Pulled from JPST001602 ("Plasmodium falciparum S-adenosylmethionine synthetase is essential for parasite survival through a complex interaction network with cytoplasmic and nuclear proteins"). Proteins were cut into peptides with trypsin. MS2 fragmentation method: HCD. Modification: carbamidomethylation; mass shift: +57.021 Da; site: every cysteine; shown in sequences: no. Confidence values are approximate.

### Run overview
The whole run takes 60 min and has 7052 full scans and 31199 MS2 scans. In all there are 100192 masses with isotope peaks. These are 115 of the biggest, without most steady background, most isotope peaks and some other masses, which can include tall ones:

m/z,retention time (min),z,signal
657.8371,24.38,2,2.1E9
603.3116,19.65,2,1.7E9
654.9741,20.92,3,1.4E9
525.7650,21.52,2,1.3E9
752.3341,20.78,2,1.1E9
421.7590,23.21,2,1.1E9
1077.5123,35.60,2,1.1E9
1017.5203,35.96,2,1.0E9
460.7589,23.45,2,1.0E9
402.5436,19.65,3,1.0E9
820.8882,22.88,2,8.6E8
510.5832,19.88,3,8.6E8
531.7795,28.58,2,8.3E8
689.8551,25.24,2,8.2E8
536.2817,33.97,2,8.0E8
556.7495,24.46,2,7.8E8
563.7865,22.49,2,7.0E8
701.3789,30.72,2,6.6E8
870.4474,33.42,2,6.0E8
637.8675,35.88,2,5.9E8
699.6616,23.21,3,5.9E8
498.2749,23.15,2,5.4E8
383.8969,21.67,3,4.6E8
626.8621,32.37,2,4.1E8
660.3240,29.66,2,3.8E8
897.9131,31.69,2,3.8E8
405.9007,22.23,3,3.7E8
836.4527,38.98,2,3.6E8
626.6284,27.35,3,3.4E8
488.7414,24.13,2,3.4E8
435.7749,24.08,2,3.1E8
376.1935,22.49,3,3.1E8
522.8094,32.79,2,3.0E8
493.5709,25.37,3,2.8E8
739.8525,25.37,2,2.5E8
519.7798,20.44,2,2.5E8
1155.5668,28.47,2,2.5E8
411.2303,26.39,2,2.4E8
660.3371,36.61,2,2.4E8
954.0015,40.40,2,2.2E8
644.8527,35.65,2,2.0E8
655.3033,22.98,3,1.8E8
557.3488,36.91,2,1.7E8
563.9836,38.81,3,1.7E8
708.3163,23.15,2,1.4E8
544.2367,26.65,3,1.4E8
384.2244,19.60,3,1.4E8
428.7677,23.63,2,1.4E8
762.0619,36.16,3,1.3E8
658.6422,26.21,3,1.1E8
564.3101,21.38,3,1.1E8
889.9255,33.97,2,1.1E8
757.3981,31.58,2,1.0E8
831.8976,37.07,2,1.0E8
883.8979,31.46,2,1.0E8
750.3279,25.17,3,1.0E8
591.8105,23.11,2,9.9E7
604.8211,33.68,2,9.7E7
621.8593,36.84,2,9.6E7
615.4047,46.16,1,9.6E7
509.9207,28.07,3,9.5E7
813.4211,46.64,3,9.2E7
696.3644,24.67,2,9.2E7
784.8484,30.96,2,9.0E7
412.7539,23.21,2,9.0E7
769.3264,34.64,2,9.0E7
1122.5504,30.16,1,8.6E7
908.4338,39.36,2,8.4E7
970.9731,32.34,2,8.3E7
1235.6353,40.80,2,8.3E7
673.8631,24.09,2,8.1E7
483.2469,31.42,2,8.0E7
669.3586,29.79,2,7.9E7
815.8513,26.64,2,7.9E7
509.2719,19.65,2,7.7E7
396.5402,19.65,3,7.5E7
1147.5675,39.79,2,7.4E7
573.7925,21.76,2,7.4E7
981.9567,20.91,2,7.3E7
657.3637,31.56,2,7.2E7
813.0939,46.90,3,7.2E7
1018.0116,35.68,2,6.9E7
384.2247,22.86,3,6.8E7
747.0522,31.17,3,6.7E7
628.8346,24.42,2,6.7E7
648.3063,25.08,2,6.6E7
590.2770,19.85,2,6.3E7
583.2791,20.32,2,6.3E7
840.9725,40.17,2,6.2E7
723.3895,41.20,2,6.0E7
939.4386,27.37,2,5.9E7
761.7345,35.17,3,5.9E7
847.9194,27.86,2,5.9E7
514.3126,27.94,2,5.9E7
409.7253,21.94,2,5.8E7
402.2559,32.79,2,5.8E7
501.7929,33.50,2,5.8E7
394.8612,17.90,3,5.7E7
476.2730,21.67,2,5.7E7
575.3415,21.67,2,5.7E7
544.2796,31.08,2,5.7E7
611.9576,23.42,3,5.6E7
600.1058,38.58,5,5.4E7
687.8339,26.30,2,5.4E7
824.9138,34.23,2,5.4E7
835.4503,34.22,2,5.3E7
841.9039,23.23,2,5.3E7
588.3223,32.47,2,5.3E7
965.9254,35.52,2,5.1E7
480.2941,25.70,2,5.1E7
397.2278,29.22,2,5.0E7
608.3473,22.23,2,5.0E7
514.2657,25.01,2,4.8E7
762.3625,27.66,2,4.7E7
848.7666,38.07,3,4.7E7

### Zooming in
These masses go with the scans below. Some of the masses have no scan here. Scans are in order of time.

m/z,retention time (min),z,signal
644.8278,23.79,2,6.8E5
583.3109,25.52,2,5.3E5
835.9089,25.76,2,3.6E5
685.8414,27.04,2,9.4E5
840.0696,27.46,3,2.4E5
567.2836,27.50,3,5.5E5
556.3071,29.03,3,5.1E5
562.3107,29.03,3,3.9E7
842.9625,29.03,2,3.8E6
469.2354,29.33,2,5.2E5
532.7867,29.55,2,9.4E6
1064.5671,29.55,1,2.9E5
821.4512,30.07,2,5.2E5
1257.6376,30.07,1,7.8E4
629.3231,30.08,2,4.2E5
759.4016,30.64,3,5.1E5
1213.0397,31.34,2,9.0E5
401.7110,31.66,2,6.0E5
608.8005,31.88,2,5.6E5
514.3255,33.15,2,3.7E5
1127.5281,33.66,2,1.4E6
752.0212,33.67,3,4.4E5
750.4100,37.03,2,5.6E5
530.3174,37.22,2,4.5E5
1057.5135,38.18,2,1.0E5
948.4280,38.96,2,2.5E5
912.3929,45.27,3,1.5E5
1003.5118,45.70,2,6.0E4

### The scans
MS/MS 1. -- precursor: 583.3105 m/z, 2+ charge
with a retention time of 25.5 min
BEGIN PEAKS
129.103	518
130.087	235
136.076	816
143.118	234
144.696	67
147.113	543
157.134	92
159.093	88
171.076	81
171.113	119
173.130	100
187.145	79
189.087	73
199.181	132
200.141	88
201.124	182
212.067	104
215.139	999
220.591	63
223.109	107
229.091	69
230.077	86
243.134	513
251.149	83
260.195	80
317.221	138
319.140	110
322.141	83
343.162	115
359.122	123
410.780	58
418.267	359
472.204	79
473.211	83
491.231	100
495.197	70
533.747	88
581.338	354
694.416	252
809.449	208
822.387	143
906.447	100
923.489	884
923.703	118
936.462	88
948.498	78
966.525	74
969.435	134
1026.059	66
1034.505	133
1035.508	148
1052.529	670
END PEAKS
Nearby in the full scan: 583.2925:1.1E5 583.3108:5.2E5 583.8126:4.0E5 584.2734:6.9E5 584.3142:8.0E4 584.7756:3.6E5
Top hit: IENDLYTGLK
Match confidence: 99%
Fragment ions:
BEGIN PEAKS
129.103	518 (y1-H2O)
130.087	235 (y1-NH3)
136.076	816 (Imm-Y)
143.118	234 (internal GL-CO)
144.696	67 (unassigned)
147.113	543 (y1)
157.134	92 (unassigned)
159.093	88 (unassigned)
171.076	81 (unassigned)
171.113	119 (internal GL)
173.130	100 (unassigned)
187.145	79 (unassigned)
189.087	73 (unassigned)
199.181	132 (unassigned)
200.141	88 (unassigned)
201.124	182 (unassigned)
212.067	104 (unassigned)
215.139	999 (a2)
220.591	63 (unassigned)
223.109	107 (unassigned)
229.091	69 (unassigned)
230.077	86 (internal ND)
243.134	513 (b2)
251.149	83 (unassigned)
260.195	80 (y2)
317.221	138 (y3)
319.140	110 (unassigned)
322.141	83 (internal YTG)
343.162	115 (internal NDL)
359.122	123 (internal END)
410.780	58 (unassigned)
418.267	359 (y4)
472.204	79 (b4)
473.211	83 (unassigned)
491.231	100 (unassigned)
495.197	70 (unassigned)
533.747	88 (unassigned)
581.338	354 (y5)
694.416	252 (y6)
809.449	208 (y7)
822.387	143 (unassigned)
906.447	100 (y8-NH3)
923.489	884 (y8)
923.703	118 (unassigned)
936.462	88 (unassigned)
948.498	78 (unassigned)
966.525	74 (unassigned)
969.435	134 (unassigned)
1026.059	66 (unassigned)
1034.505	133 (y9-H2O)
1035.508	148 (y9-NH3)
1052.529	670 (y9)
END PEAKS

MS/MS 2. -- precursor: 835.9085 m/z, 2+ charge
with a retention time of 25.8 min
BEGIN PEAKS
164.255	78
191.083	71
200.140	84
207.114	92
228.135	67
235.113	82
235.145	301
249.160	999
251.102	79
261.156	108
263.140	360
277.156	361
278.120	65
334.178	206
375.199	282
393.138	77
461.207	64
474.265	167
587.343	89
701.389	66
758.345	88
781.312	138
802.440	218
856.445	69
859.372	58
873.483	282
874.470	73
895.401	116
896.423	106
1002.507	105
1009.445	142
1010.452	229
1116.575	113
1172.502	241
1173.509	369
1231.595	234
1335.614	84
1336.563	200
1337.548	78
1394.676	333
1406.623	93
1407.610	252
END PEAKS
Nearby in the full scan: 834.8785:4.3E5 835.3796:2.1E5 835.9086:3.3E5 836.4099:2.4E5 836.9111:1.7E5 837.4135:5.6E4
Top hit: YIYDNEATNLVNNK
Match confidence: 99%
Fragment ions:
BEGIN PEAKS
164.255	78 (unassigned)
191.083	71 (unassigned)
200.140	84 (internal NL-CO)
207.114	92 (unassigned)
228.135	67 (internal NL)
235.113	82 (unassigned)
235.145	301 (unassigned)
249.160	999 (a2)
251.102	79 (unassigned)
261.156	108 (y2)
263.140	360 (unassigned)
277.156	361 (b2)
278.120	65 (unassigned)
334.178	206 (unassigned)
375.199	282 (y3)
393.138	77 (internal YDN)
461.207	64 (unassigned)
474.265	167 (y4)
587.343	89 (y5)
701.389	66 (y6)
758.345	88 (unassigned)
781.312	138 (b6-NH3)
802.440	218 (y7)
856.445	69 (y8-NH3)
859.372	58 (unassigned)
873.483	282 (y8)
874.470	73 (unassigned)
895.401	116 (unassigned)
896.423	106 (unassigned)
1002.507	105 (y9)
1009.445	142 (unassigned)
1010.452	229 (unassigned)
1116.575	113 (y10)
1172.502	241 (unassigned)
1173.509	369 (unassigned)
1231.595	234 (y11)
1335.614	84 (unassigned)
1336.563	200 (unassigned)
1337.548	78 (unassigned)
1394.676	333 (y12)
1406.623	93 (unassigned)
1407.610	252 (unassigned)
END PEAKS

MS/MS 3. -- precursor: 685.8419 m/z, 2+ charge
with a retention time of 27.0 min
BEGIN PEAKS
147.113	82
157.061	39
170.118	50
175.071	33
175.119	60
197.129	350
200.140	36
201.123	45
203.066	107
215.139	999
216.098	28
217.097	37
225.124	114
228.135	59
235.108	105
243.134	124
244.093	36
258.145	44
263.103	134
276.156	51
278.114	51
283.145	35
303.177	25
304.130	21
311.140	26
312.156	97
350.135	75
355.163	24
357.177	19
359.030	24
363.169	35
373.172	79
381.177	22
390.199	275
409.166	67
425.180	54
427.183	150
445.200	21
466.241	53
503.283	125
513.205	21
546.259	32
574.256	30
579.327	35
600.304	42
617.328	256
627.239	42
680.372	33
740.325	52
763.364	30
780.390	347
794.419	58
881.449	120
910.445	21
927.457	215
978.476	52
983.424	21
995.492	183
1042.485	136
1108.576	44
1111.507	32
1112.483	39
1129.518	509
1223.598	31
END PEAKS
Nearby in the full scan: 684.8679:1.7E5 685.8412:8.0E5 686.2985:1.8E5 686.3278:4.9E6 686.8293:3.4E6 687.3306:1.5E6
Top hit: FDINSNTLYQR
Match confidence: 99%
Fragment ions:
BEGIN PEAKS
147.113	82 (unassigned)
157.061	39 (unassigned)
170.118	50 (unassigned)
175.071	33 (unassigned)
175.119	60 (y1)
197.129	350 (unassigned)
200.140	36 (unassigned)
201.123	45 (unassigned)
203.066	107 (unassigned)
215.139	999 (unassigned)
216.098	28 (unassigned)
217.097	37 (unassigned)
225.124	114 (unassigned)
228.135	59 (unassigned)
235.108	105 (a2)
243.134	124 (unassigned)
244.093	36 (unassigned)
258.145	44 (unassigned)
263.103	134 (b2)
276.156	51 (unassigned)
278.114	51 (unassigned)
283.145	35 (unassigned)
303.177	25 (y2)
304.130	21 (unassigned)
311.140	26 (unassigned)
312.156	97 (unassigned)
350.135	75 (unassigned)
355.163	24 (unassigned)
357.177	19 (unassigned)
359.030	24 (unassigned)
363.169	35 (unassigned)
373.172	79 (unassigned)
381.177	22 (unassigned)
390.199	275 (unassigned)
409.166	67 (unassigned)
425.180	54 (unassigned)
427.183	150 (unassigned)
445.200	21 (unassigned)
466.241	53 (y3)
503.283	125 (unassigned)
513.205	21 (unassigned)
546.259	32 (unassigned)
574.256	30 (unassigned)
579.327	35 (y4)
600.304	42 (unassigned)
617.328	256 (unassigned)
627.239	42 (unassigned)
680.372	33 (y5)
740.325	52 (unassigned)
763.364	30 (unassigned)
780.390	347 (unassigned)
794.419	58 (y6)
881.449	120 (y7)
910.445	21 (unassigned)
927.457	215 (unassigned)
978.476	52 (unassigned)
983.424	21 (unassigned)
995.492	183 (y8)
1042.485	136 (unassigned)
1108.576	44 (y9)
1111.507	32 (unassigned)
1112.483	39 (unassigned)
1129.518	509 (unassigned)
1223.598	31 (y10)
END PEAKS

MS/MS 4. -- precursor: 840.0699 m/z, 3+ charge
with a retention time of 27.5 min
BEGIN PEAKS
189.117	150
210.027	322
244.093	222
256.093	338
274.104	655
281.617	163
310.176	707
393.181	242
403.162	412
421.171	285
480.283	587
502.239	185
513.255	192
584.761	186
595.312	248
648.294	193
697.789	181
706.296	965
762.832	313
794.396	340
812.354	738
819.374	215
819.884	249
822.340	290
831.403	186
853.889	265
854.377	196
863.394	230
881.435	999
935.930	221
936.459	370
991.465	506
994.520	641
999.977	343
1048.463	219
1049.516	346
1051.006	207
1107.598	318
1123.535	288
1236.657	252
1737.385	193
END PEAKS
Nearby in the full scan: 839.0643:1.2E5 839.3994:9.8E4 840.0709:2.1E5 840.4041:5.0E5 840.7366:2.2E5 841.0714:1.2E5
Top hit: N[Deamidated]GTFVQSHGTHDELLSAQDGIYK
Match confidence: 95%
Fragment ions:
BEGIN PEAKS
189.117	150 (unassigned)
210.027	322 (unassigned)
244.093	222 (internal QD)
256.093	338 (b3-H2O)
274.104	655 (b3)
281.617	163 (unassigned)
310.176	707 (y2)
393.181	242 (unassigned)
403.162	412 (b4-H2O)
421.171	285 (b4)
480.283	587 (y4)
502.239	185 (b5-H2O)
513.255	192 (unassigned)
584.761	186 (unassigned)
595.312	248 (y5)
648.294	193 (b6)
697.789	181 (b13-NH3(2+))
706.296	965 (b13(2+))
762.832	313 (b14(2+))
794.396	340 (y7)
812.354	738 (unassigned)
819.374	215 (b15(2+))
819.884	249 (unassigned)
822.340	290 (unassigned)
831.403	186 (unassigned)
853.889	265 (b16-H2O(2+))
854.377	196 (b8-H2O)
863.394	230 (unassigned)
881.435	999 (y8)
935.930	221 (unassigned)
936.459	370 (unassigned)
991.465	506 (y18-NH3(2+))
994.520	641 (y9)
999.977	343 (y18(2+))
1048.463	219 (b20(2+))
1049.516	346 (y19(2+))
1051.006	207 (unassigned)
1107.598	318 (y10)
1123.535	288 (unassigned)
1236.657	252 (y11)
1737.385	193 (unassigned)
END PEAKS

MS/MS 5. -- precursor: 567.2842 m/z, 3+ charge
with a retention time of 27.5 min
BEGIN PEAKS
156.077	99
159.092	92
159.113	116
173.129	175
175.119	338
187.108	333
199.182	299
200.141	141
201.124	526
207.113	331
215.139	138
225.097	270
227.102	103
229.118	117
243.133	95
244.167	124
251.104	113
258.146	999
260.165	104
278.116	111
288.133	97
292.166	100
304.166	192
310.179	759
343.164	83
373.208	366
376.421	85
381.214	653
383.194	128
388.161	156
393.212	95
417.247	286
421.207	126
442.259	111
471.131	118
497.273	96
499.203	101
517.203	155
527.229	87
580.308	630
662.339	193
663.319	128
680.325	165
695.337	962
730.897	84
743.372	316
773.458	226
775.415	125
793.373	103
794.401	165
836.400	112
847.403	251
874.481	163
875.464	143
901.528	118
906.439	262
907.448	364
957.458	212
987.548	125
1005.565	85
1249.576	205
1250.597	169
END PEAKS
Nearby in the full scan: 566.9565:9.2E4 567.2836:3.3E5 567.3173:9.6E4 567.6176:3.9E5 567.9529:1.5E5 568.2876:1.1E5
Top hit: IISHYEYVDYIER
Match confidence: 99%
Fragment ions:
BEGIN PEAKS
156.077	99 (unassigned)
159.092	92 (unassigned)
159.113	116 (unassigned)
173.129	175 (unassigned)
175.119	338 (y1)
187.108	333 (unassigned)
199.182	299 (a2)
200.141	141 (unassigned)
201.124	526 (unassigned)
207.113	331 (unassigned)
215.139	138 (unassigned)
225.097	270 (unassigned)
227.102	103 (unassigned)
229.118	117 (unassigned)
243.133	95 (unassigned)
244.167	124 (unassigned)
251.104	113 (unassigned)
258.146	999 (unassigned)
260.165	104 (unassigned)
278.116	111 (unassigned)
288.133	97 (unassigned)
292.166	100 (unassigned)
304.166	192 (y2)
310.179	759 (unassigned)
343.164	83 (unassigned)
373.208	366 (unassigned)
376.421	85 (unassigned)
381.214	653 (unassigned)
383.194	128 (unassigned)
388.161	156 (internal SHY)
393.212	95 (unassigned)
417.247	286 (y3)
421.207	126 (unassigned)
442.259	111 (unassigned)
471.131	118 (unassigned)
497.273	96 (unassigned)
499.203	101 (unassigned)
517.203	155 (internal SHYE)
527.229	87 (unassigned)
580.308	630 (y4)
662.339	193 (unassigned)
663.319	128 (unassigned)
680.325	165 (unassigned)
695.337	962 (y5)
730.897	84 (unassigned)
743.372	316 (b6)
773.458	226 (unassigned)
775.415	125 (unassigned)
793.373	103 (unassigned)
794.401	165 (y6)
836.400	112 (unassigned)
847.403	251 (unassigned)
874.481	163 (unassigned)
875.464	143 (unassigned)
901.528	118 (unassigned)
906.439	262 (b7)
907.448	364 (unassigned)
957.458	212 (y7)
987.548	125 (unassigned)
1005.565	85 (unassigned)
1249.576	205 (y9)
1250.597	169 (unassigned)
END PEAKS

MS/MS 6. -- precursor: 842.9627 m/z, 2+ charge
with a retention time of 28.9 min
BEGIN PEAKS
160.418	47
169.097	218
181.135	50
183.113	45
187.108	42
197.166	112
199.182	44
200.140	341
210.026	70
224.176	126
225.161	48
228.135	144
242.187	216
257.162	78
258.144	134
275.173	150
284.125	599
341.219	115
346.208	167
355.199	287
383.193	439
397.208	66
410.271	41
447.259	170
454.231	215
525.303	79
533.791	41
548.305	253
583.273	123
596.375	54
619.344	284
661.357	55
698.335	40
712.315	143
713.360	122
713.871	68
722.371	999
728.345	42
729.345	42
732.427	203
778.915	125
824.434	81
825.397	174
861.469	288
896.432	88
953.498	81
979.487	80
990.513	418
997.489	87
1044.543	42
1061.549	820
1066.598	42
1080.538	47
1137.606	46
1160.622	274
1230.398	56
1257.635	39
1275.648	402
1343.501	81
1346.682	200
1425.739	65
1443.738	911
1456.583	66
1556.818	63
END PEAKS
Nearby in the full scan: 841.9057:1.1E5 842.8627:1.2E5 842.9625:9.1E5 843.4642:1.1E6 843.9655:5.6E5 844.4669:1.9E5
Top hit: KLPADVAEELATTAQK
Match confidence: 99%
Fragment ions:
BEGIN PEAKS
160.418	47 (unassigned)
169.097	218 (internal PA)
181.135	50 (unassigned)
183.113	45 (unassigned)
187.108	42 (unassigned)
197.166	112 (unassigned)
199.182	44 (unassigned)
200.140	341 (unassigned)
210.026	70 (unassigned)
224.176	126 (b2-H2O)
225.161	48 (b2-NH3)
228.135	144 (unassigned)
242.187	216 (b2)
257.162	78 (y2-H2O)
258.144	134 (y2-NH3)
275.173	150 (y2)
284.125	599 (internal PAD)
341.219	115 (unassigned)
346.208	167 (y3)
355.199	287 (unassigned)
383.193	439 (internal PADV)
397.208	66 (internal LPAD)
410.271	41 (b4)
447.259	170 (y4)
454.231	215 (internal PADVA)
525.303	79 (b5)
533.791	41 (b10(2+))
548.305	253 (y5)
583.273	123 (internal PADVAE)
596.375	54 (unassigned)
619.344	284 (y6)
661.357	55 (b13-H2O(2+))
698.335	40 (unassigned)
712.315	143 (unassigned)
713.360	122 (y14-H2O(2+))
713.871	68 (unassigned)
722.371	999 (y14(2+))
728.345	42 (unassigned)
729.345	42 (unassigned)
732.427	203 (y7)
778.915	125 (y15(2+))
824.434	81 (unassigned)
825.397	174 (unassigned)
861.469	288 (y8)
896.432	88 (unassigned)
953.498	81 (b9)
979.487	80 (unassigned)
990.513	418 (y9)
997.489	87 (unassigned)
1044.543	42 (unassigned)
1061.549	820 (y10)
1066.598	42 (unassigned)
1080.538	47 (unassigned)
1137.606	46 (b11)
1160.622	274 (y11)
1230.398	56 (unassigned)
1257.635	39 (y12-H2O)
1275.648	402 (y12)
1343.501	81 (unassigned)
1346.682	200 (y13)
1425.739	65 (y14-H2O)
1443.738	911 (y14)
1456.583	66 (unassigned)
1556.818	63 (y15)
END PEAKS

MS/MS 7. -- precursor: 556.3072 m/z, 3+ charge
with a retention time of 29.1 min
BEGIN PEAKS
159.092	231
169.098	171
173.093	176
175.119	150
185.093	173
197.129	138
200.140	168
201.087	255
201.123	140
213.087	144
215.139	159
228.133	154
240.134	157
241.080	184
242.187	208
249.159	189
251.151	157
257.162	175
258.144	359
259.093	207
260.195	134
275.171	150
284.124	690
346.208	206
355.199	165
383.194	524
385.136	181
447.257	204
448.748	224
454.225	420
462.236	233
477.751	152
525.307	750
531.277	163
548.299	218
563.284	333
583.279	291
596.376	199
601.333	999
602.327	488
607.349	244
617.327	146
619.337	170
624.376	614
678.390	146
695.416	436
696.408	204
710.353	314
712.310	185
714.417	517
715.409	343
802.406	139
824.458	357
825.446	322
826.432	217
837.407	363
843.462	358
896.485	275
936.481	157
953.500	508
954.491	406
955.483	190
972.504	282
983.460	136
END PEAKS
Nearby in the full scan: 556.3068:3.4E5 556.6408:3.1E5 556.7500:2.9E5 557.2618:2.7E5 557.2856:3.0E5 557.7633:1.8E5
Top hit: unassigned

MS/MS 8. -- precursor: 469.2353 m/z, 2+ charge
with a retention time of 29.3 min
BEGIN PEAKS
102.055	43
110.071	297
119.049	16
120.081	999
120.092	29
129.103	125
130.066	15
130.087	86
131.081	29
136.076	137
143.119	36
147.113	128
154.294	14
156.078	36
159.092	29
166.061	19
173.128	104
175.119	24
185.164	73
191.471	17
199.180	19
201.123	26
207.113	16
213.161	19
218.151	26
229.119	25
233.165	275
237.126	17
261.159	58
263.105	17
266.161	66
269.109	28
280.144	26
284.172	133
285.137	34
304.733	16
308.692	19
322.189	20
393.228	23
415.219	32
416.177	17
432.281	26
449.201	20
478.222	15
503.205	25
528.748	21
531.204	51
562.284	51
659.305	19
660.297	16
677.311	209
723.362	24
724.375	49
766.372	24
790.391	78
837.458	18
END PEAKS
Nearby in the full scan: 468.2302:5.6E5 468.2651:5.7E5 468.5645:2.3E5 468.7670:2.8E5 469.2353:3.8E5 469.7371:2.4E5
Top hit: FLDFMHK
Match confidence: 99%
Fragment ions:
BEGIN PEAKS
102.055	43 (unassigned)
110.071	297 (Imm-H)
119.049	16 (unassigned)
120.081	999 (Imm-F)
120.092	29 (unassigned)
129.103	125 (y1-H2O)
130.066	15 (unassigned)
130.087	86 (y1-NH3)
131.081	29 (unassigned)
136.076	137 (unassigned)
143.119	36 (unassigned)
147.113	128 (y1)
154.294	14 (unassigned)
156.078	36 (unassigned)
159.092	29 (unassigned)
166.061	19 (unassigned)
173.128	104 (unassigned)
175.119	24 (unassigned)
185.164	73 (unassigned)
191.471	17 (unassigned)
199.180	19 (unassigned)
201.123	26 (internal LD-CO)
207.113	16 (unassigned)
213.161	19 (unassigned)
218.151	26 (unassigned)
229.119	25 (internal LD)
233.165	275 (a2)
237.126	17 (unassigned)
261.159	58 (b2)
263.105	17 (internal DF)
266.161	66 (y2-H2O)
269.109	28 (internal MH)
280.144	26 (unassigned)
284.172	133 (y2)
285.137	34 (unassigned)
304.733	16 (unassigned)
308.692	19 (unassigned)
322.189	20 (unassigned)
393.228	23 (unassigned)
415.219	32 (y3)
416.177	17 (internal FMH)
432.281	26 (unassigned)
449.201	20 (unassigned)
478.222	15 (unassigned)
503.205	25 (unassigned)
528.748	21 (unassigned)
531.204	51 (internal DFMH)
562.284	51 (y4)
659.305	19 (y5-H2O)
660.297	16 (unassigned)
677.311	209 (y5)
723.362	24 (unassigned)
724.375	49 (unassigned)
766.372	24 (unassigned)
790.391	78 (y6)
837.458	18 (unassigned)
END PEAKS

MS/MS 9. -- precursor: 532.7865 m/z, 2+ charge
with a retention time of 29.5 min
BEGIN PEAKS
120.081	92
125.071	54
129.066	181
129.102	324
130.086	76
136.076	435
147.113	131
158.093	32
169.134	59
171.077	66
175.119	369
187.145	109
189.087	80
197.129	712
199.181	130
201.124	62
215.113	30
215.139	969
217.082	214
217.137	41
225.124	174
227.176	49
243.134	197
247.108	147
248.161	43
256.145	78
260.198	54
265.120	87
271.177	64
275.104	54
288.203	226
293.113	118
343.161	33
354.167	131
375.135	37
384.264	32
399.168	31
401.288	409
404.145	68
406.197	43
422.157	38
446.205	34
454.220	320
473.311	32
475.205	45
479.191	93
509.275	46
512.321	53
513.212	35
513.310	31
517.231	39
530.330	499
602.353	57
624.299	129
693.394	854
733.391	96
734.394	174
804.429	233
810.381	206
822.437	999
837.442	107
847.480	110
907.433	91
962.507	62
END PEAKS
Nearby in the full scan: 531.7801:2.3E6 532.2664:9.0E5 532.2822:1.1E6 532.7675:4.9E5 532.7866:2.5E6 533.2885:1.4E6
Top hit: EIEYELLR
Match confidence: 99%
Fragment ions:
BEGIN PEAKS
120.081	92 (unassigned)
125.071	54 (unassigned)
129.066	181 (unassigned)
129.102	324 (unassigned)
130.086	76 (unassigned)
136.076	435 (Imm-Y)
147.113	131 (unassigned)
158.093	32 (y1-NH3)
169.134	59 (unassigned)
171.077	66 (unassigned)
175.119	369 (y1)
187.145	109 (unassigned)
189.087	80 (unassigned)
197.129	712 (unassigned)
199.181	130 (internal LL-CO)
201.124	62 (unassigned)
215.113	30 (unassigned)
215.139	969 (a2)
217.082	214 (unassigned)
217.137	41 (unassigned)
225.124	174 (b2-H2O)
227.176	49 (internal LL)
243.134	197 (b2)
247.108	147 (unassigned)
248.161	43 (unassigned)
256.145	78 (unassigned)
260.198	54 (unassigned)
265.120	87 (internal EY-CO)
271.177	64 (y2-NH3)
275.104	54 (internal EY-H2O)
288.203	226 (y2)
293.113	118 (internal EY)
343.161	33 (unassigned)
354.167	131 (b3-H2O)
375.135	37 (unassigned)
384.264	32 (y3-NH3)
399.168	31 (unassigned)
401.288	409 (y3)
404.145	68 (internal EYE-H2O)
406.197	43 (internal IEY)
422.157	38 (internal EYE)
446.205	34 (unassigned)
454.220	320 (unassigned)
473.311	32 (unassigned)
475.205	45 (unassigned)
479.191	93 (unassigned)
509.275	46 (unassigned)
512.321	53 (y4-H2O)
513.212	35 (unassigned)
513.310	31 (unassigned)
517.231	39 (b4-H2O)
530.330	499 (y4)
602.353	57 (unassigned)
624.299	129 (unassigned)
693.394	854 (y5)
733.391	96 (unassigned)
734.394	174 (unassigned)
804.429	233 (y6-H2O)
810.381	206 (unassigned)
822.437	999 (y6)
837.442	107 (unassigned)
847.480	110 (unassigned)
907.433	91 (unassigned)
962.507	62 (unassigned)
END PEAKS

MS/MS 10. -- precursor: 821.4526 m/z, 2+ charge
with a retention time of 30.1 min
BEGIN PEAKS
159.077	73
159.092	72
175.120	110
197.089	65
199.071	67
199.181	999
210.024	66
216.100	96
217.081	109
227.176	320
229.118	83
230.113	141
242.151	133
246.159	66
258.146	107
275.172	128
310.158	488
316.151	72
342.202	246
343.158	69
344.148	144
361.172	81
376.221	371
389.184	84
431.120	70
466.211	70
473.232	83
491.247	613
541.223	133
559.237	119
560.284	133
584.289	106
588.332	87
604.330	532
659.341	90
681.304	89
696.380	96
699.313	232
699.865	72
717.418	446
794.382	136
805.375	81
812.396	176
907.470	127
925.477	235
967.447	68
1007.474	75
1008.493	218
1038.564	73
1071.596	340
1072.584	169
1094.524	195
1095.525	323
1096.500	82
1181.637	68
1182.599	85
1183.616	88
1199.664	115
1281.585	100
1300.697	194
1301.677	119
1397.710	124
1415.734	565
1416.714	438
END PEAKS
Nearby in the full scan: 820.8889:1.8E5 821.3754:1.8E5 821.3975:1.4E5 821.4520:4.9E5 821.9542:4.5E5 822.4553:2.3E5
Top hit: IIDTQK[Biotin]IIDTQK
Match confidence: 90%
Fragment ions:
BEGIN PEAKS
159.077	73 (unassigned)
159.092	72 (unassigned)
175.120	110 (unassigned)
197.089	65 (unassigned)
199.071	67 (internal DT-H2O)
199.181	999 (a2)
210.024	66 (unassigned)
216.100	96 (unassigned)
217.081	109 (internal DT)
227.176	320 (b2)
229.118	83 (internal ID)
230.113	141 (internal TQ)
242.151	133 (unassigned)
246.159	66 (unassigned)
258.146	107 (y2-NH3)
275.172	128 (y2)
310.158	488 (unassigned)
316.151	72 (unassigned)
342.202	246 (b3)
343.158	69 (unassigned)
344.148	144 (unassigned)
361.172	81 (unassigned)
376.221	371 (y3)
389.184	84 (unassigned)
431.120	70 (unassigned)
466.211	70 (unassigned)
473.232	83 (y4-H2O)
491.247	613 (y4)
541.223	133 (unassigned)
559.237	119 (unassigned)
560.284	133 (unassigned)
584.289	106 (internal TQK[Biotin])
588.332	87 (unassigned)
604.330	532 (y5)
659.341	90 (unassigned)
681.304	89 (unassigned)
696.380	96 (internal K[Biotin]IID)
699.313	232 (internal DTQK[Biotin])
699.865	72 (unassigned)
717.418	446 (y6)
794.382	136 (unassigned)
805.375	81 (unassigned)
812.396	176 (unassigned)
907.470	127 (b6-H2O)
925.477	235 (b6)
967.447	68 (unassigned)
1007.474	75 (unassigned)
1008.493	218 (unassigned)
1038.564	73 (b7)
1071.596	340 (y7)
1072.584	169 (unassigned)
1094.524	195 (unassigned)
1095.525	323 (unassigned)
1096.500	82 (unassigned)
1181.637	68 (y8-H2O)
1182.599	85 (unassigned)
1183.616	88 (unassigned)
1199.664	115 (y8)
1281.585	100 (unassigned)
1300.697	194 (y9)
1301.677	119 (unassigned)
1397.710	124 (y10-H2O)
1415.734	565 (y10)
1416.714	438 (unassigned)
END PEAKS

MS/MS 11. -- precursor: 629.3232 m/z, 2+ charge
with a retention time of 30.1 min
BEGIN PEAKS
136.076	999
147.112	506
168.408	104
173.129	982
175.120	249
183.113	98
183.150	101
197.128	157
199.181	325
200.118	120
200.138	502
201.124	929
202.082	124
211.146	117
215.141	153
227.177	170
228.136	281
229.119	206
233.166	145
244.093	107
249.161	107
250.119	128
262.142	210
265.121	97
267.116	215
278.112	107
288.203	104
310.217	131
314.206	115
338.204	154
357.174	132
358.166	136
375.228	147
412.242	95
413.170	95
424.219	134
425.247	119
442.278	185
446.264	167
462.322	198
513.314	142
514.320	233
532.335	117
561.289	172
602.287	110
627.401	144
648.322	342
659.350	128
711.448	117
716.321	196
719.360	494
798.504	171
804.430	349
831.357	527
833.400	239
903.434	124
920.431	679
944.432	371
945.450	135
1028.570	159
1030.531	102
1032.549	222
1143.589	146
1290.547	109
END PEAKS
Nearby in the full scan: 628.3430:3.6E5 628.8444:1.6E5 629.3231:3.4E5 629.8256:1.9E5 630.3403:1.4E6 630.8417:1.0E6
Top hit: SLLIDYENYK
Match confidence: 99%
Fragment ions:
BEGIN PEAKS
136.076	999 (Imm-Y)
147.112	506 (y1)
168.408	104 (unassigned)
173.129	982 (a2)
175.120	249 (unassigned)
183.113	98 (b2-H2O)
183.150	101 (unassigned)
197.128	157 (unassigned)
199.181	325 (unassigned)
200.118	120 (unassigned)
200.138	502 (unassigned)
201.124	929 (b2)
202.082	124 (unassigned)
211.146	117 (unassigned)
215.141	153 (unassigned)
227.177	170 (unassigned)
228.136	281 (unassigned)
229.119	206 (unassigned)
233.166	145 (unassigned)
244.093	107 (unassigned)
249.161	107 (unassigned)
250.119	128 (unassigned)
262.142	210 (unassigned)
265.121	97 (unassigned)
267.116	215 (unassigned)
278.112	107 (unassigned)
288.203	104 (unassigned)
310.217	131 (unassigned)
314.206	115 (b3)
338.204	154 (unassigned)
357.174	132 (unassigned)
358.166	136 (unassigned)
375.228	147 (unassigned)
412.242	95 (unassigned)
413.170	95 (unassigned)
424.219	134 (y3)
425.247	119 (unassigned)
442.278	185 (unassigned)
446.264	167 (unassigned)
462.322	198 (unassigned)
513.314	142 (unassigned)
514.320	233 (unassigned)
532.335	117 (unassigned)
561.289	172 (unassigned)
602.287	110 (unassigned)
627.401	144 (unassigned)
648.322	342 (unassigned)
659.350	128 (unassigned)
711.448	117 (unassigned)
716.321	196 (y5)
719.360	494 (unassigned)
798.504	171 (unassigned)
804.430	349 (unassigned)
831.357	527 (y6)
833.400	239 (unassigned)
903.434	124 (unassigned)
920.431	679 (unassigned)
944.432	371 (y7)
945.450	135 (unassigned)
1028.570	159 (unassigned)
1030.531	102 (unassigned)
1032.549	222 (unassigned)
1143.589	146 (unassigned)
1290.547	109 (unassigned)
END PEAKS

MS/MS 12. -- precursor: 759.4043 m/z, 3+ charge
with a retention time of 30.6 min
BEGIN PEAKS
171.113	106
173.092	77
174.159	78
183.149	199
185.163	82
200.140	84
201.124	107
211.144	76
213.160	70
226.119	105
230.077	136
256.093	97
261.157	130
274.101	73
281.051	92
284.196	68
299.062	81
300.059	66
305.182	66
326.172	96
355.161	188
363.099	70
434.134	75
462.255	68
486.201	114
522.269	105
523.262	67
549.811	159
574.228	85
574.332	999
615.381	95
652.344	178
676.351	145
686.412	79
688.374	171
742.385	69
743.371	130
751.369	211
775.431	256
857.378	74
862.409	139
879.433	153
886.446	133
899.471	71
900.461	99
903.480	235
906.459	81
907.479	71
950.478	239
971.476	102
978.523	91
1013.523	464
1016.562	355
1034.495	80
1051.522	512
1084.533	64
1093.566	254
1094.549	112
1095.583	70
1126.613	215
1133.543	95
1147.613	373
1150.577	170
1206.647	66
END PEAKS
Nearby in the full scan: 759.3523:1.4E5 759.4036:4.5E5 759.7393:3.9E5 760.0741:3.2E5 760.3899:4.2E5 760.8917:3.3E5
Top hit: LKDNVTLDNIVTAQTQNFNK
Match confidence: 99%
Fragment ions:
BEGIN PEAKS
171.113	106 (unassigned)
173.092	77 (unassigned)
174.159	78 (unassigned)
183.149	199 (unassigned)
185.163	82 (unassigned)
200.140	84 (unassigned)
201.124	107 (unassigned)
211.144	76 (unassigned)
213.160	70 (unassigned)
226.119	105 (unassigned)
230.077	136 (unassigned)
256.093	97 (unassigned)
261.157	130 (y2)
274.101	73 (unassigned)
281.051	92 (unassigned)
284.196	68 (unassigned)
299.062	81 (unassigned)
300.059	66 (unassigned)
305.182	66 (unassigned)
326.172	96 (unassigned)
355.161	188 (unassigned)
363.099	70 (unassigned)
434.134	75 (unassigned)
462.255	68 (unassigned)
486.201	114 (unassigned)
522.269	105 (y4)
523.262	67 (unassigned)
549.811	159 (unassigned)
574.228	85 (unassigned)
574.332	999 (unassigned)
615.381	95 (unassigned)
652.344	178 (unassigned)
676.351	145 (unassigned)
686.412	79 (unassigned)
688.374	171 (unassigned)
742.385	69 (unassigned)
743.371	130 (unassigned)
751.369	211 (y6)
775.431	256 (unassigned)
857.378	74 (unassigned)
862.409	139 (y7-NH3)
879.433	153 (y7)
886.446	133 (unassigned)
899.471	71 (b8)
900.461	99 (unassigned)
903.480	235 (y16(2+))
906.459	81 (unassigned)
907.479	71 (unassigned)
950.478	239 (y8)
971.476	102 (unassigned)
978.523	91 (unassigned)
1013.523	464 (b9)
1016.562	355 (unassigned)
1034.495	80 (y9-NH3)
1051.522	512 (y9)
1084.533	64 (unassigned)
1093.566	254 (unassigned)
1094.549	112 (unassigned)
1095.583	70 (unassigned)
1126.613	215 (b10)
1133.543	95 (y10-NH3)
1147.613	373 (unassigned)
1150.577	170 (y10)
1206.647	66 (unassigned)
END PEAKS

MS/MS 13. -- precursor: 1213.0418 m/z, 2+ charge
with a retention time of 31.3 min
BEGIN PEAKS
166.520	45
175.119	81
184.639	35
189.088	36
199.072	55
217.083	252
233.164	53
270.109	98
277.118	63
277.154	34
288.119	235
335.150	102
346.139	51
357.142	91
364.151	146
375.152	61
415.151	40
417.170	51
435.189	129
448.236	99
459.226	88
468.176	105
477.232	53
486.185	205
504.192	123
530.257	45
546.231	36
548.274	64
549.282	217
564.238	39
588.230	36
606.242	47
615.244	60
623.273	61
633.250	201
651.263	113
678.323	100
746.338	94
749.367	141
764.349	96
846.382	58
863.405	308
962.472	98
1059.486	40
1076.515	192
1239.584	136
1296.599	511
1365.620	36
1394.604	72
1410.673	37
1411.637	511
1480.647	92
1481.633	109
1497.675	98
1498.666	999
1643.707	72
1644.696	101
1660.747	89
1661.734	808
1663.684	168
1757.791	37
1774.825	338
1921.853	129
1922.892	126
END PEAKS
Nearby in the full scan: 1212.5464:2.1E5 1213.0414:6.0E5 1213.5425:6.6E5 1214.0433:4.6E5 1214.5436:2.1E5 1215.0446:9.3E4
Top hit: SEASEFLYSN[Deamidated]GYNVNAETLCR
Match confidence: 99%
Fragment ions:
BEGIN PEAKS
166.520	45 (unassigned)
175.119	81 (y1)
184.639	35 (unassigned)
189.088	36 (a2)
199.072	55 (b2-H2O)
217.083	252 (b2)
233.164	53 (unassigned)
270.109	98 (b3-H2O)
277.118	63 (internal EF)
277.154	34 (internal LY)
288.119	235 (b3)
335.150	102 (y2)
346.139	51 (internal SEF-H2O)
357.142	91 (b4-H2O)
364.151	146 (internal SEF)
375.152	61 (b4)
415.151	40 (unassigned)
417.170	51 (unassigned)
435.189	129 (internal ASEF)
448.236	99 (y3)
459.226	88 (unassigned)
468.176	105 (unassigned)
477.232	53 (internal SEFL)
486.185	205 (b5-H2O)
504.192	123 (b5)
530.257	45 (unassigned)
546.231	36 (unassigned)
548.274	64 (unassigned)
549.282	217 (y4)
564.238	39 (unassigned)
588.230	36 (unassigned)
606.242	47 (unassigned)
615.244	60 (unassigned)
623.273	61 (a6)
633.250	201 (b6-H2O)
651.263	113 (b6)
678.323	100 (y5)
746.338	94 (b7-H2O)
749.367	141 (y6)
764.349	96 (b7)
846.382	58 (y7-NH3)
863.405	308 (y7)
962.472	98 (y8)
1059.486	40 (y9-NH3)
1076.515	192 (y9)
1239.584	136 (y10)
1296.599	511 (y11)
1365.620	36 (unassigned)
1394.604	72 (y12-NH3)
1410.673	37 (unassigned)
1411.637	511 (y12)
1480.647	92 (y13-H2O)
1481.633	109 (y13-NH3)
1497.675	98 (unassigned)
1498.666	999 (y13)
1643.707	72 (y14-H2O)
1644.696	101 (y14-NH3)
1660.747	89 (unassigned)
1661.734	808 (y14)
1663.684	168 (unassigned)
1757.791	37 (y15-NH3)
1774.825	338 (y15)
1921.853	129 (y16)
1922.892	126 (unassigned)
END PEAKS

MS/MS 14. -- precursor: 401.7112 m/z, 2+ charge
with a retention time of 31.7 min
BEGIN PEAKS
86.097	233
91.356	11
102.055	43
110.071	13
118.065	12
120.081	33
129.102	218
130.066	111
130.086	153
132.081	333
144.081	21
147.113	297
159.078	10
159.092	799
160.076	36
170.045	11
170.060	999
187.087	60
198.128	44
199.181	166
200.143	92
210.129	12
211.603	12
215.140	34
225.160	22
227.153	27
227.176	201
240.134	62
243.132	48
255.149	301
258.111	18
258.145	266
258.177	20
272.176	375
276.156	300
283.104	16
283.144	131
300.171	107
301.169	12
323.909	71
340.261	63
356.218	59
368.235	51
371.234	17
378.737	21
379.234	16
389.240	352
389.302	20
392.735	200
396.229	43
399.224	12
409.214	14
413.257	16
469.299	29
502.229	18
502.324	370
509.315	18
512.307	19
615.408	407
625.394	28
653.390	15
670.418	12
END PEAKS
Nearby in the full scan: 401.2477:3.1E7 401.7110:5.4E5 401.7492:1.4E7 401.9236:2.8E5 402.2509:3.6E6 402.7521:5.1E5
Top hit: not identified

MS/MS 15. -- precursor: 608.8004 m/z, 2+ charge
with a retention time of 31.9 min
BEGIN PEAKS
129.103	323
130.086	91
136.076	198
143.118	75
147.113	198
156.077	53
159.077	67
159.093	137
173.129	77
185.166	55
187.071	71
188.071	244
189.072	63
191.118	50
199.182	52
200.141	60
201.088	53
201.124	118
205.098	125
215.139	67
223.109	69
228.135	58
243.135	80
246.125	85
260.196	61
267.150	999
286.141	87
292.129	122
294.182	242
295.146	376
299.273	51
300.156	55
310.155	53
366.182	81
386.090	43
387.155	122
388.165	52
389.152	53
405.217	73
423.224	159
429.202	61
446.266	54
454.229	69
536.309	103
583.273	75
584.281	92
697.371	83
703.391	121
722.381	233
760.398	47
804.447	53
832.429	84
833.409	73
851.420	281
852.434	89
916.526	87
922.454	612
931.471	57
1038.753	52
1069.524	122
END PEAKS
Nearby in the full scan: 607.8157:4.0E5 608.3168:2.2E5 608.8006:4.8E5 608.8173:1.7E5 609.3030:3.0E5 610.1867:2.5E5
Top hit: FFAEGEIEFK
Match confidence: 99%
Fragment ions:
BEGIN PEAKS
129.103	323 (y1-H2O)
130.086	91 (y1-NH3)
136.076	198 (unassigned)
143.118	75 (unassigned)
147.113	198 (y1)
156.077	53 (unassigned)
159.077	67 (internal EG-CO)
159.093	137 (unassigned)
173.129	77 (unassigned)
185.166	55 (unassigned)
187.071	71 (internal EG)
188.071	244 (unassigned)
189.072	63 (unassigned)
191.118	50 (unassigned)
199.182	52 (unassigned)
200.141	60 (unassigned)
201.088	53 (internal AE)
201.124	118 (unassigned)
205.098	125 (unassigned)
215.139	67 (internal EI-CO)
223.109	69 (unassigned)
228.135	58 (unassigned)
243.135	80 (internal EI)
246.125	85 (unassigned)
260.196	61 (unassigned)
267.150	999 (a2)
286.141	87 (unassigned)
292.129	122 (unassigned)
294.182	242 (y2)
295.146	376 (b2)
299.273	51 (unassigned)
300.156	55 (internal GEI)
310.155	53 (unassigned)
366.182	81 (b3)
386.090	43 (unassigned)
387.155	122 (internal AEGE)
388.165	52 (unassigned)
389.152	53 (unassigned)
405.217	73 (y3-H2O)
423.224	159 (y3)
429.202	61 (internal EGEI)
446.266	54 (unassigned)
454.229	69 (unassigned)
536.309	103 (y4)
583.273	75 (unassigned)
584.281	92 (unassigned)
697.371	83 (unassigned)
703.391	121 (unassigned)
722.381	233 (y6)
760.398	47 (unassigned)
804.447	53 (unassigned)
832.429	84 (unassigned)
833.409	73 (y7-H2O)
851.420	281 (y7)
852.434	89 (unassigned)
916.526	87 (unassigned)
922.454	612 (y8)
931.471	57 (unassigned)
1038.753	52 (unassigned)
1069.524	122 (y9)
END PEAKS

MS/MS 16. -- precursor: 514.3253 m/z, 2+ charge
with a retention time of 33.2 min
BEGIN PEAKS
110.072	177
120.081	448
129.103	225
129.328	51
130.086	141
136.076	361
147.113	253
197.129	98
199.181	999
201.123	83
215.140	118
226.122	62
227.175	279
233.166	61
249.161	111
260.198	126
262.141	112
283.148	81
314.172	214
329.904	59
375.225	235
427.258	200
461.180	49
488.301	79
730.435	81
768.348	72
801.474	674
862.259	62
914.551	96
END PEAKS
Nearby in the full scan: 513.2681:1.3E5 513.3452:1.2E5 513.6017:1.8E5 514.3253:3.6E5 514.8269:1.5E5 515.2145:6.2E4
Top hit: IIAEIILDK
Match confidence: 99%
Fragment ions:
BEGIN PEAKS
110.072	177 (unassigned)
120.081	448 (unassigned)
129.103	225 (y1-H2O)
129.328	51 (unassigned)
130.086	141 (y1-NH3)
136.076	361 (unassigned)
147.113	253 (y1)
197.129	98 (unassigned)
199.181	999 (a2)
201.123	83 (unassigned)
215.140	118 (unassigned)
226.122	62 (unassigned)
227.175	279 (b2)
233.166	61 (unassigned)
249.161	111 (unassigned)
260.198	126 (unassigned)
262.141	112 (y2)
283.148	81 (unassigned)
314.172	214 (internal IAE)
329.904	59 (unassigned)
375.225	235 (y3)
427.258	200 (b4)
461.180	49 (unassigned)
488.301	79 (y4)
730.435	81 (y6)
768.348	72 (unassigned)
801.474	674 (y7)
862.259	62 (unassigned)
914.551	96 (y8)
END PEAKS

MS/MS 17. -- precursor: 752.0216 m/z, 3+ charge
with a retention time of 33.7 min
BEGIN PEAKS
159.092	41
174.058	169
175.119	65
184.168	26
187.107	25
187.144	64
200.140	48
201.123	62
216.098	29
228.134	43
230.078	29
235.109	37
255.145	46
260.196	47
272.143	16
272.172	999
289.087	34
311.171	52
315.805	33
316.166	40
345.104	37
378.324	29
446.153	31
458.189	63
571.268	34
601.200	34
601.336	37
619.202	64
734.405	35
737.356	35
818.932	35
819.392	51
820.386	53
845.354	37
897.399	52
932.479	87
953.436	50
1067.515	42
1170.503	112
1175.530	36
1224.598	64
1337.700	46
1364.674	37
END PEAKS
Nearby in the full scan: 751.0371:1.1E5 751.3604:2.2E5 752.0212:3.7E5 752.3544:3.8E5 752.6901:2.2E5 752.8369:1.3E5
Top hit: [Acetyl]-MDDNTANIIGSHDNILTDPR
Match confidence: 90%
Fragment ions:
BEGIN PEAKS
159.092	41 (unassigned)
174.058	169 (b1)
175.119	65 (y1)
184.168	26 (unassigned)
187.107	25 (unassigned)
187.144	64 (unassigned)
200.140	48 (internal NI-CO)
201.123	62 (unassigned)
216.098	29 (internal NT)
228.134	43 (internal NI)
230.078	29 (internal DN)
235.109	37 (unassigned)
255.145	46 (y2-NH3)
260.196	47 (unassigned)
272.143	16 (unassigned)
272.172	999 (y2)
289.087	34 (b2)
311.171	52 (unassigned)
315.805	33 (unassigned)
316.166	40 (unassigned)
345.104	37 (internal DDN)
378.324	29 (unassigned)
446.153	31 (internal DDNT)
458.189	63 (unassigned)
571.268	34 (unassigned)
601.200	34 (b5-H2O)
601.336	37 (y5)
619.202	64 (b5)
734.405	35 (unassigned)
737.356	35 (unassigned)
818.932	35 (unassigned)
819.392	51 (unassigned)
820.386	53 (unassigned)
845.354	37 (unassigned)
897.399	52 (unassigned)
932.479	87 (unassigned)
953.436	50 (unassigned)
1067.515	42 (unassigned)
1170.503	112 (unassigned)
1175.530	36 (unassigned)
1224.598	64 (y11)
1337.700	46 (y12)
1364.674	37 (unassigned)
END PEAKS

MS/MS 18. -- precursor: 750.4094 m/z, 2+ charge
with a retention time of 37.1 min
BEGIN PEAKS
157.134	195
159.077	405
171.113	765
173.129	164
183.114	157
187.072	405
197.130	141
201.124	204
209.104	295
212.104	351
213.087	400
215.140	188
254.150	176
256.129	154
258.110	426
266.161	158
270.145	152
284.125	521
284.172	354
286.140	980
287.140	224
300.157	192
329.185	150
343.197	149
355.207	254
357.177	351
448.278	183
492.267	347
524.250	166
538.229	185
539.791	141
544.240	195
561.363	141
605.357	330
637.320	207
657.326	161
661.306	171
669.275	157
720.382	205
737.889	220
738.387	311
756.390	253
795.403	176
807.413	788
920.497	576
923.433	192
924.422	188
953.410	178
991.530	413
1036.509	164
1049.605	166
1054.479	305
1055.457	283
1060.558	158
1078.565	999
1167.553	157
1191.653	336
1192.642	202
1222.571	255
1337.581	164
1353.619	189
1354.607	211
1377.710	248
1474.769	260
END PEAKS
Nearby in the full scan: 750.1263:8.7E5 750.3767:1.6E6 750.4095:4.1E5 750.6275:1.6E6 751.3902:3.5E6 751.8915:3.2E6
Top hit: LSSYNNLFLTLSK
Match confidence: 90%
Fragment ions:
BEGIN PEAKS
157.134	195 (unassigned)
159.077	405 (unassigned)
171.113	765 (unassigned)
173.129	164 (a2)
183.114	157 (b2-H2O)
187.072	405 (unassigned)
197.130	141 (unassigned)
201.124	204 (b2)
209.104	295 (unassigned)
212.104	351 (unassigned)
213.087	400 (unassigned)
215.140	188 (unassigned)
254.150	176 (unassigned)
256.129	154 (unassigned)
258.110	426 (unassigned)
266.161	158 (unassigned)
270.145	152 (b3-H2O)
284.125	521 (unassigned)
284.172	354 (unassigned)
286.140	980 (unassigned)
287.140	224 (unassigned)
300.157	192 (unassigned)
329.185	150 (unassigned)
343.197	149 (unassigned)
355.207	254 (unassigned)
357.177	351 (unassigned)
448.278	183 (y4)
492.267	347 (unassigned)
524.250	166 (unassigned)
538.229	185 (unassigned)
539.791	141 (unassigned)
544.240	195 (unassigned)
561.363	141 (y5)
605.357	330 (unassigned)
637.320	207 (unassigned)
657.326	161 (unassigned)
661.306	171 (b6-H2O)
669.275	157 (unassigned)
720.382	205 (unassigned)
737.889	220 (unassigned)
738.387	311 (unassigned)
756.390	253 (unassigned)
795.403	176 (unassigned)
807.413	788 (unassigned)
920.497	576 (unassigned)
923.433	192 (unassigned)
924.422	188 (unassigned)
953.410	178 (unassigned)
991.530	413 (unassigned)
1036.509	164 (unassigned)
1049.605	166 (y9)
1054.479	305 (unassigned)
1055.457	283 (unassigned)
1060.558	158 (unassigned)
1078.565	999 (unassigned)
1167.553	157 (unassigned)
1191.653	336 (unassigned)
1192.642	202 (unassigned)
1222.571	255 (unassigned)
1337.581	164 (unassigned)
1353.619	189 (unassigned)
1354.607	211 (unassigned)
1377.710	248 (unassigned)
1474.769	260 (unassigned)
END PEAKS

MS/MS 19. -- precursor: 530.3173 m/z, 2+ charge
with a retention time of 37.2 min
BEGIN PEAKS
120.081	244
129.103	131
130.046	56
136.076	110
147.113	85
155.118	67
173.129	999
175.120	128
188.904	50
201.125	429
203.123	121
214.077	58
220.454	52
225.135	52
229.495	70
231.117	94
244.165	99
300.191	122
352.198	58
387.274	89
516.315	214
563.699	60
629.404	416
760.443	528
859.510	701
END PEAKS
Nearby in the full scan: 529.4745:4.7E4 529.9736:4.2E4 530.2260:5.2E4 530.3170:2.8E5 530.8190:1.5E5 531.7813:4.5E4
Top hit: SIVMLEVLR
Match confidence: 99%
Fragment ions:
BEGIN PEAKS
120.081	244 (unassigned)
129.103	131 (unassigned)
130.046	56 (unassigned)
136.076	110 (unassigned)
147.113	85 (unassigned)
155.118	67 (unassigned)
173.129	999 (a2)
175.120	128 (y1)
188.904	50 (unassigned)
201.125	429 (b2)
203.123	121 (internal VM-CO)
214.077	58 (unassigned)
220.454	52 (unassigned)
225.135	52 (unassigned)
229.495	70 (unassigned)
231.117	94 (internal VM)
244.165	99 (unassigned)
300.191	122 (b3)
352.198	58 (unassigned)
387.274	89 (y3)
516.315	214 (y4)
563.699	60 (unassigned)
629.404	416 (y5)
760.443	528 (y6)
859.510	701 (y7)
END PEAKS

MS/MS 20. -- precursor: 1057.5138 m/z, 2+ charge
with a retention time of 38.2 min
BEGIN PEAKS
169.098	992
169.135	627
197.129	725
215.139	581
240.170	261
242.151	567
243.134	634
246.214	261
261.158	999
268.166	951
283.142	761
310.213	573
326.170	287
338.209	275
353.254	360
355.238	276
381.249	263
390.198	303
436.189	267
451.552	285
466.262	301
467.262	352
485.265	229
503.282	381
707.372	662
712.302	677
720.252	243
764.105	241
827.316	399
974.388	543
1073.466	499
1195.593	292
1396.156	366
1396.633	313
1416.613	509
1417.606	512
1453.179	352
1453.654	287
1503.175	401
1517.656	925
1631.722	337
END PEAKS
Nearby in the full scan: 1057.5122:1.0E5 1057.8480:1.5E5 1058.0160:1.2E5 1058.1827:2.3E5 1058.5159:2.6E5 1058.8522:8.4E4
Top hit: ELIQLTSQQVFDEFCEK
Match confidence: 99%
Fragment ions:
BEGIN PEAKS
169.098	992 (unassigned)
169.135	627 (unassigned)
197.129	725 (unassigned)
215.139	581 (a2)
240.170	261 (unassigned)
242.151	567 (unassigned)
243.134	634 (b2)
246.214	261 (unassigned)
261.158	999 (unassigned)
268.166	951 (unassigned)
283.142	761 (unassigned)
310.213	573 (unassigned)
326.170	287 (unassigned)
338.209	275 (b3-H2O)
353.254	360 (unassigned)
355.238	276 (unassigned)
381.249	263 (unassigned)
390.198	303 (unassigned)
436.189	267 (y3)
451.552	285 (unassigned)
466.262	301 (b4-H2O)
467.262	352 (unassigned)
485.265	229 (unassigned)
503.282	381 (unassigned)
707.372	662 (unassigned)
712.302	677 (y5)
720.252	243 (unassigned)
764.105	241 (unassigned)
827.316	399 (y6)
974.388	543 (y7)
1073.466	499 (y8)
1195.593	292 (unassigned)
1396.156	366 (unassigned)
1396.633	313 (unassigned)
1416.613	509 (y11)
1417.606	512 (y11 isotope)
1453.179	352 (unassigned)
1453.654	287 (unassigned)
1503.175	401 (unassigned)
1517.656	925 (y12)
1631.722	337 (unassigned)
END PEAKS

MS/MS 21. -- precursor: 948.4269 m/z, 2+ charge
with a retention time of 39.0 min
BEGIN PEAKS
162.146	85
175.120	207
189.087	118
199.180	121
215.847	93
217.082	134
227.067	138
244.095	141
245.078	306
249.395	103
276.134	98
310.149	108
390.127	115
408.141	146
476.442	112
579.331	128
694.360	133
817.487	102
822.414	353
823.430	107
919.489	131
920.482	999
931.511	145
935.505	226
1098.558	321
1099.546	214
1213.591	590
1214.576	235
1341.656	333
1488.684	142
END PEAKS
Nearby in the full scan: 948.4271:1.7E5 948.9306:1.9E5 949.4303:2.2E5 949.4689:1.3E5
Top hit: EDYFQDYLQDYLQR
Match confidence: 99%
Fragment ions:
BEGIN PEAKS
162.146	85 (unassigned)
175.120	207 (y1)
189.087	118 (unassigned)
199.180	121 (unassigned)
215.847	93 (unassigned)
217.082	134 (a2)
227.067	138 (b2-H2O)
244.095	141 (internal QD)
245.078	306 (b2)
249.395	103 (unassigned)
276.134	98 (internal FQ)
310.149	108 (unassigned)
390.127	115 (b3-H2O)
408.141	146 (b3)
476.442	112 (unassigned)
579.331	128 (y4)
694.360	133 (y5)
817.487	102 (unassigned)
822.414	353 (y6)
823.430	107 (unassigned)
919.489	131 (unassigned)
920.482	999 (unassigned)
931.511	145 (unassigned)
935.505	226 (y7)
1098.558	321 (y8)
1099.546	214 (unassigned)
1213.591	590 (y9)
1214.576	235 (unassigned)
1341.656	333 (y10)
1488.684	142 (y11)
END PEAKS

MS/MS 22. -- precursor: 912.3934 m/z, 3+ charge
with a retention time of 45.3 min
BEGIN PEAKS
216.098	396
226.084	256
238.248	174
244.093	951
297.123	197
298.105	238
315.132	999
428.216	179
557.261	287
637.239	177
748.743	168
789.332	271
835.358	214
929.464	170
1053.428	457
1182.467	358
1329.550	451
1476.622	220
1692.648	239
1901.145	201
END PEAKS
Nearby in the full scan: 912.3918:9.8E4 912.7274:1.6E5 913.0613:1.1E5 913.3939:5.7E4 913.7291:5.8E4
Top hit: NEALENAGMLDTFFESMYDHMNR
Match confidence: 99%
Fragment ions:
BEGIN PEAKS
216.098	396 (a2)
226.084	256 (b2-H2O)
238.248	174 (unassigned)
244.093	951 (b2)
297.123	197 (b3-H2O)
298.105	238 (b3-NH3)
315.132	999 (b3)
428.216	179 (b4)
557.261	287 (b5)
637.239	177 (unassigned)
748.743	168 (unassigned)
789.332	271 (y12(2+))
835.358	214 (y6)
929.464	170 (unassigned)
1053.428	457 (y8)
1182.467	358 (y9)
1329.550	451 (y10)
1476.622	220 (y11)
1692.648	239 (unassigned)
1901.145	201 (unassigned)
END PEAKS

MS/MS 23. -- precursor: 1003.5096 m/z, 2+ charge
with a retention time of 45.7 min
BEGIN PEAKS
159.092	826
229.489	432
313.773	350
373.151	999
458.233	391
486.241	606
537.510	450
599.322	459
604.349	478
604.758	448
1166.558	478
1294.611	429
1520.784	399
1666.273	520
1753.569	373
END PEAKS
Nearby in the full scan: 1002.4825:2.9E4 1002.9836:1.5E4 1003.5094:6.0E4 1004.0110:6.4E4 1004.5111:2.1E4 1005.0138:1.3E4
Top hit: EGWILIQDFANDGTLWK
Match confidence: 90%
Fragment ions:
BEGIN PEAKS
159.092	826 (Imm-W)
229.489	432 (unassigned)
313.773	350 (unassigned)
373.151	999 (b3)
458.233	391 (unassigned)
486.241	606 (b4)
537.510	450 (unassigned)
599.322	459 (b5)
604.349	478 (y5)
604.758	448 (unassigned)
1166.558	478 (y10)
1294.611	429 (y11)
1520.784	399 (y13)
1666.273	520 (unassigned)
1753.569	373 (unassigned)
END PEAKS

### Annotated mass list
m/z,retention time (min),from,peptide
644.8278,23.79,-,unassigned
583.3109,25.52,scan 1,IENDLYTGLK
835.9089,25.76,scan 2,YIYDNEATNLVNNK
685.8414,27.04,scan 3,FDINSNTLYQR
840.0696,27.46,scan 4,N[Deamidated]GTFVQSHGTHDELLSAQDGIYK
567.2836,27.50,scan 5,IISHYEYVDYIER
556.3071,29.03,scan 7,unassigned
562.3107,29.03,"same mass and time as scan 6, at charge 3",KLPADVAEELATTAQK
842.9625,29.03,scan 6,KLPADVAEELATTAQK
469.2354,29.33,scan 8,FLDFMHK
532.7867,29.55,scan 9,EIEYELLR
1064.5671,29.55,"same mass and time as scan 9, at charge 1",EIEYELLR
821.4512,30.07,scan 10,IIDTQK[Biotin]IIDTQK
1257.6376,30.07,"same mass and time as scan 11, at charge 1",SLLIDYENYK
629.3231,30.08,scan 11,SLLIDYENYK
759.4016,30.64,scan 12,LKDNVTLDNIVTAQTQNFNK
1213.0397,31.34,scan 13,SEASEFLYSN[Deamidated]GYNVNAETLCR
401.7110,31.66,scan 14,unassigned
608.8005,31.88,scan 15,FFAEGEIEFK
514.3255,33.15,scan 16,IIAEIILDK
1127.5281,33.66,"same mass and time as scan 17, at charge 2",[Acetyl]-MDDNTANIIGSHDNILTDPR
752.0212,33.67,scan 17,[Acetyl]-MDDNTANIIGSHDNILTDPR
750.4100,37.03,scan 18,LSSYNNLFLTLSK
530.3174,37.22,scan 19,SIVMLEVLR
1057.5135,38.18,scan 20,ELIQLTSQQVFDEFCEK
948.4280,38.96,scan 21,EDYFQDYLQDYLQR
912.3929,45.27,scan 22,NEALENAGMLDTFFESMYDHMNR
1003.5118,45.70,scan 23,EGWILIQDFANDGTLWK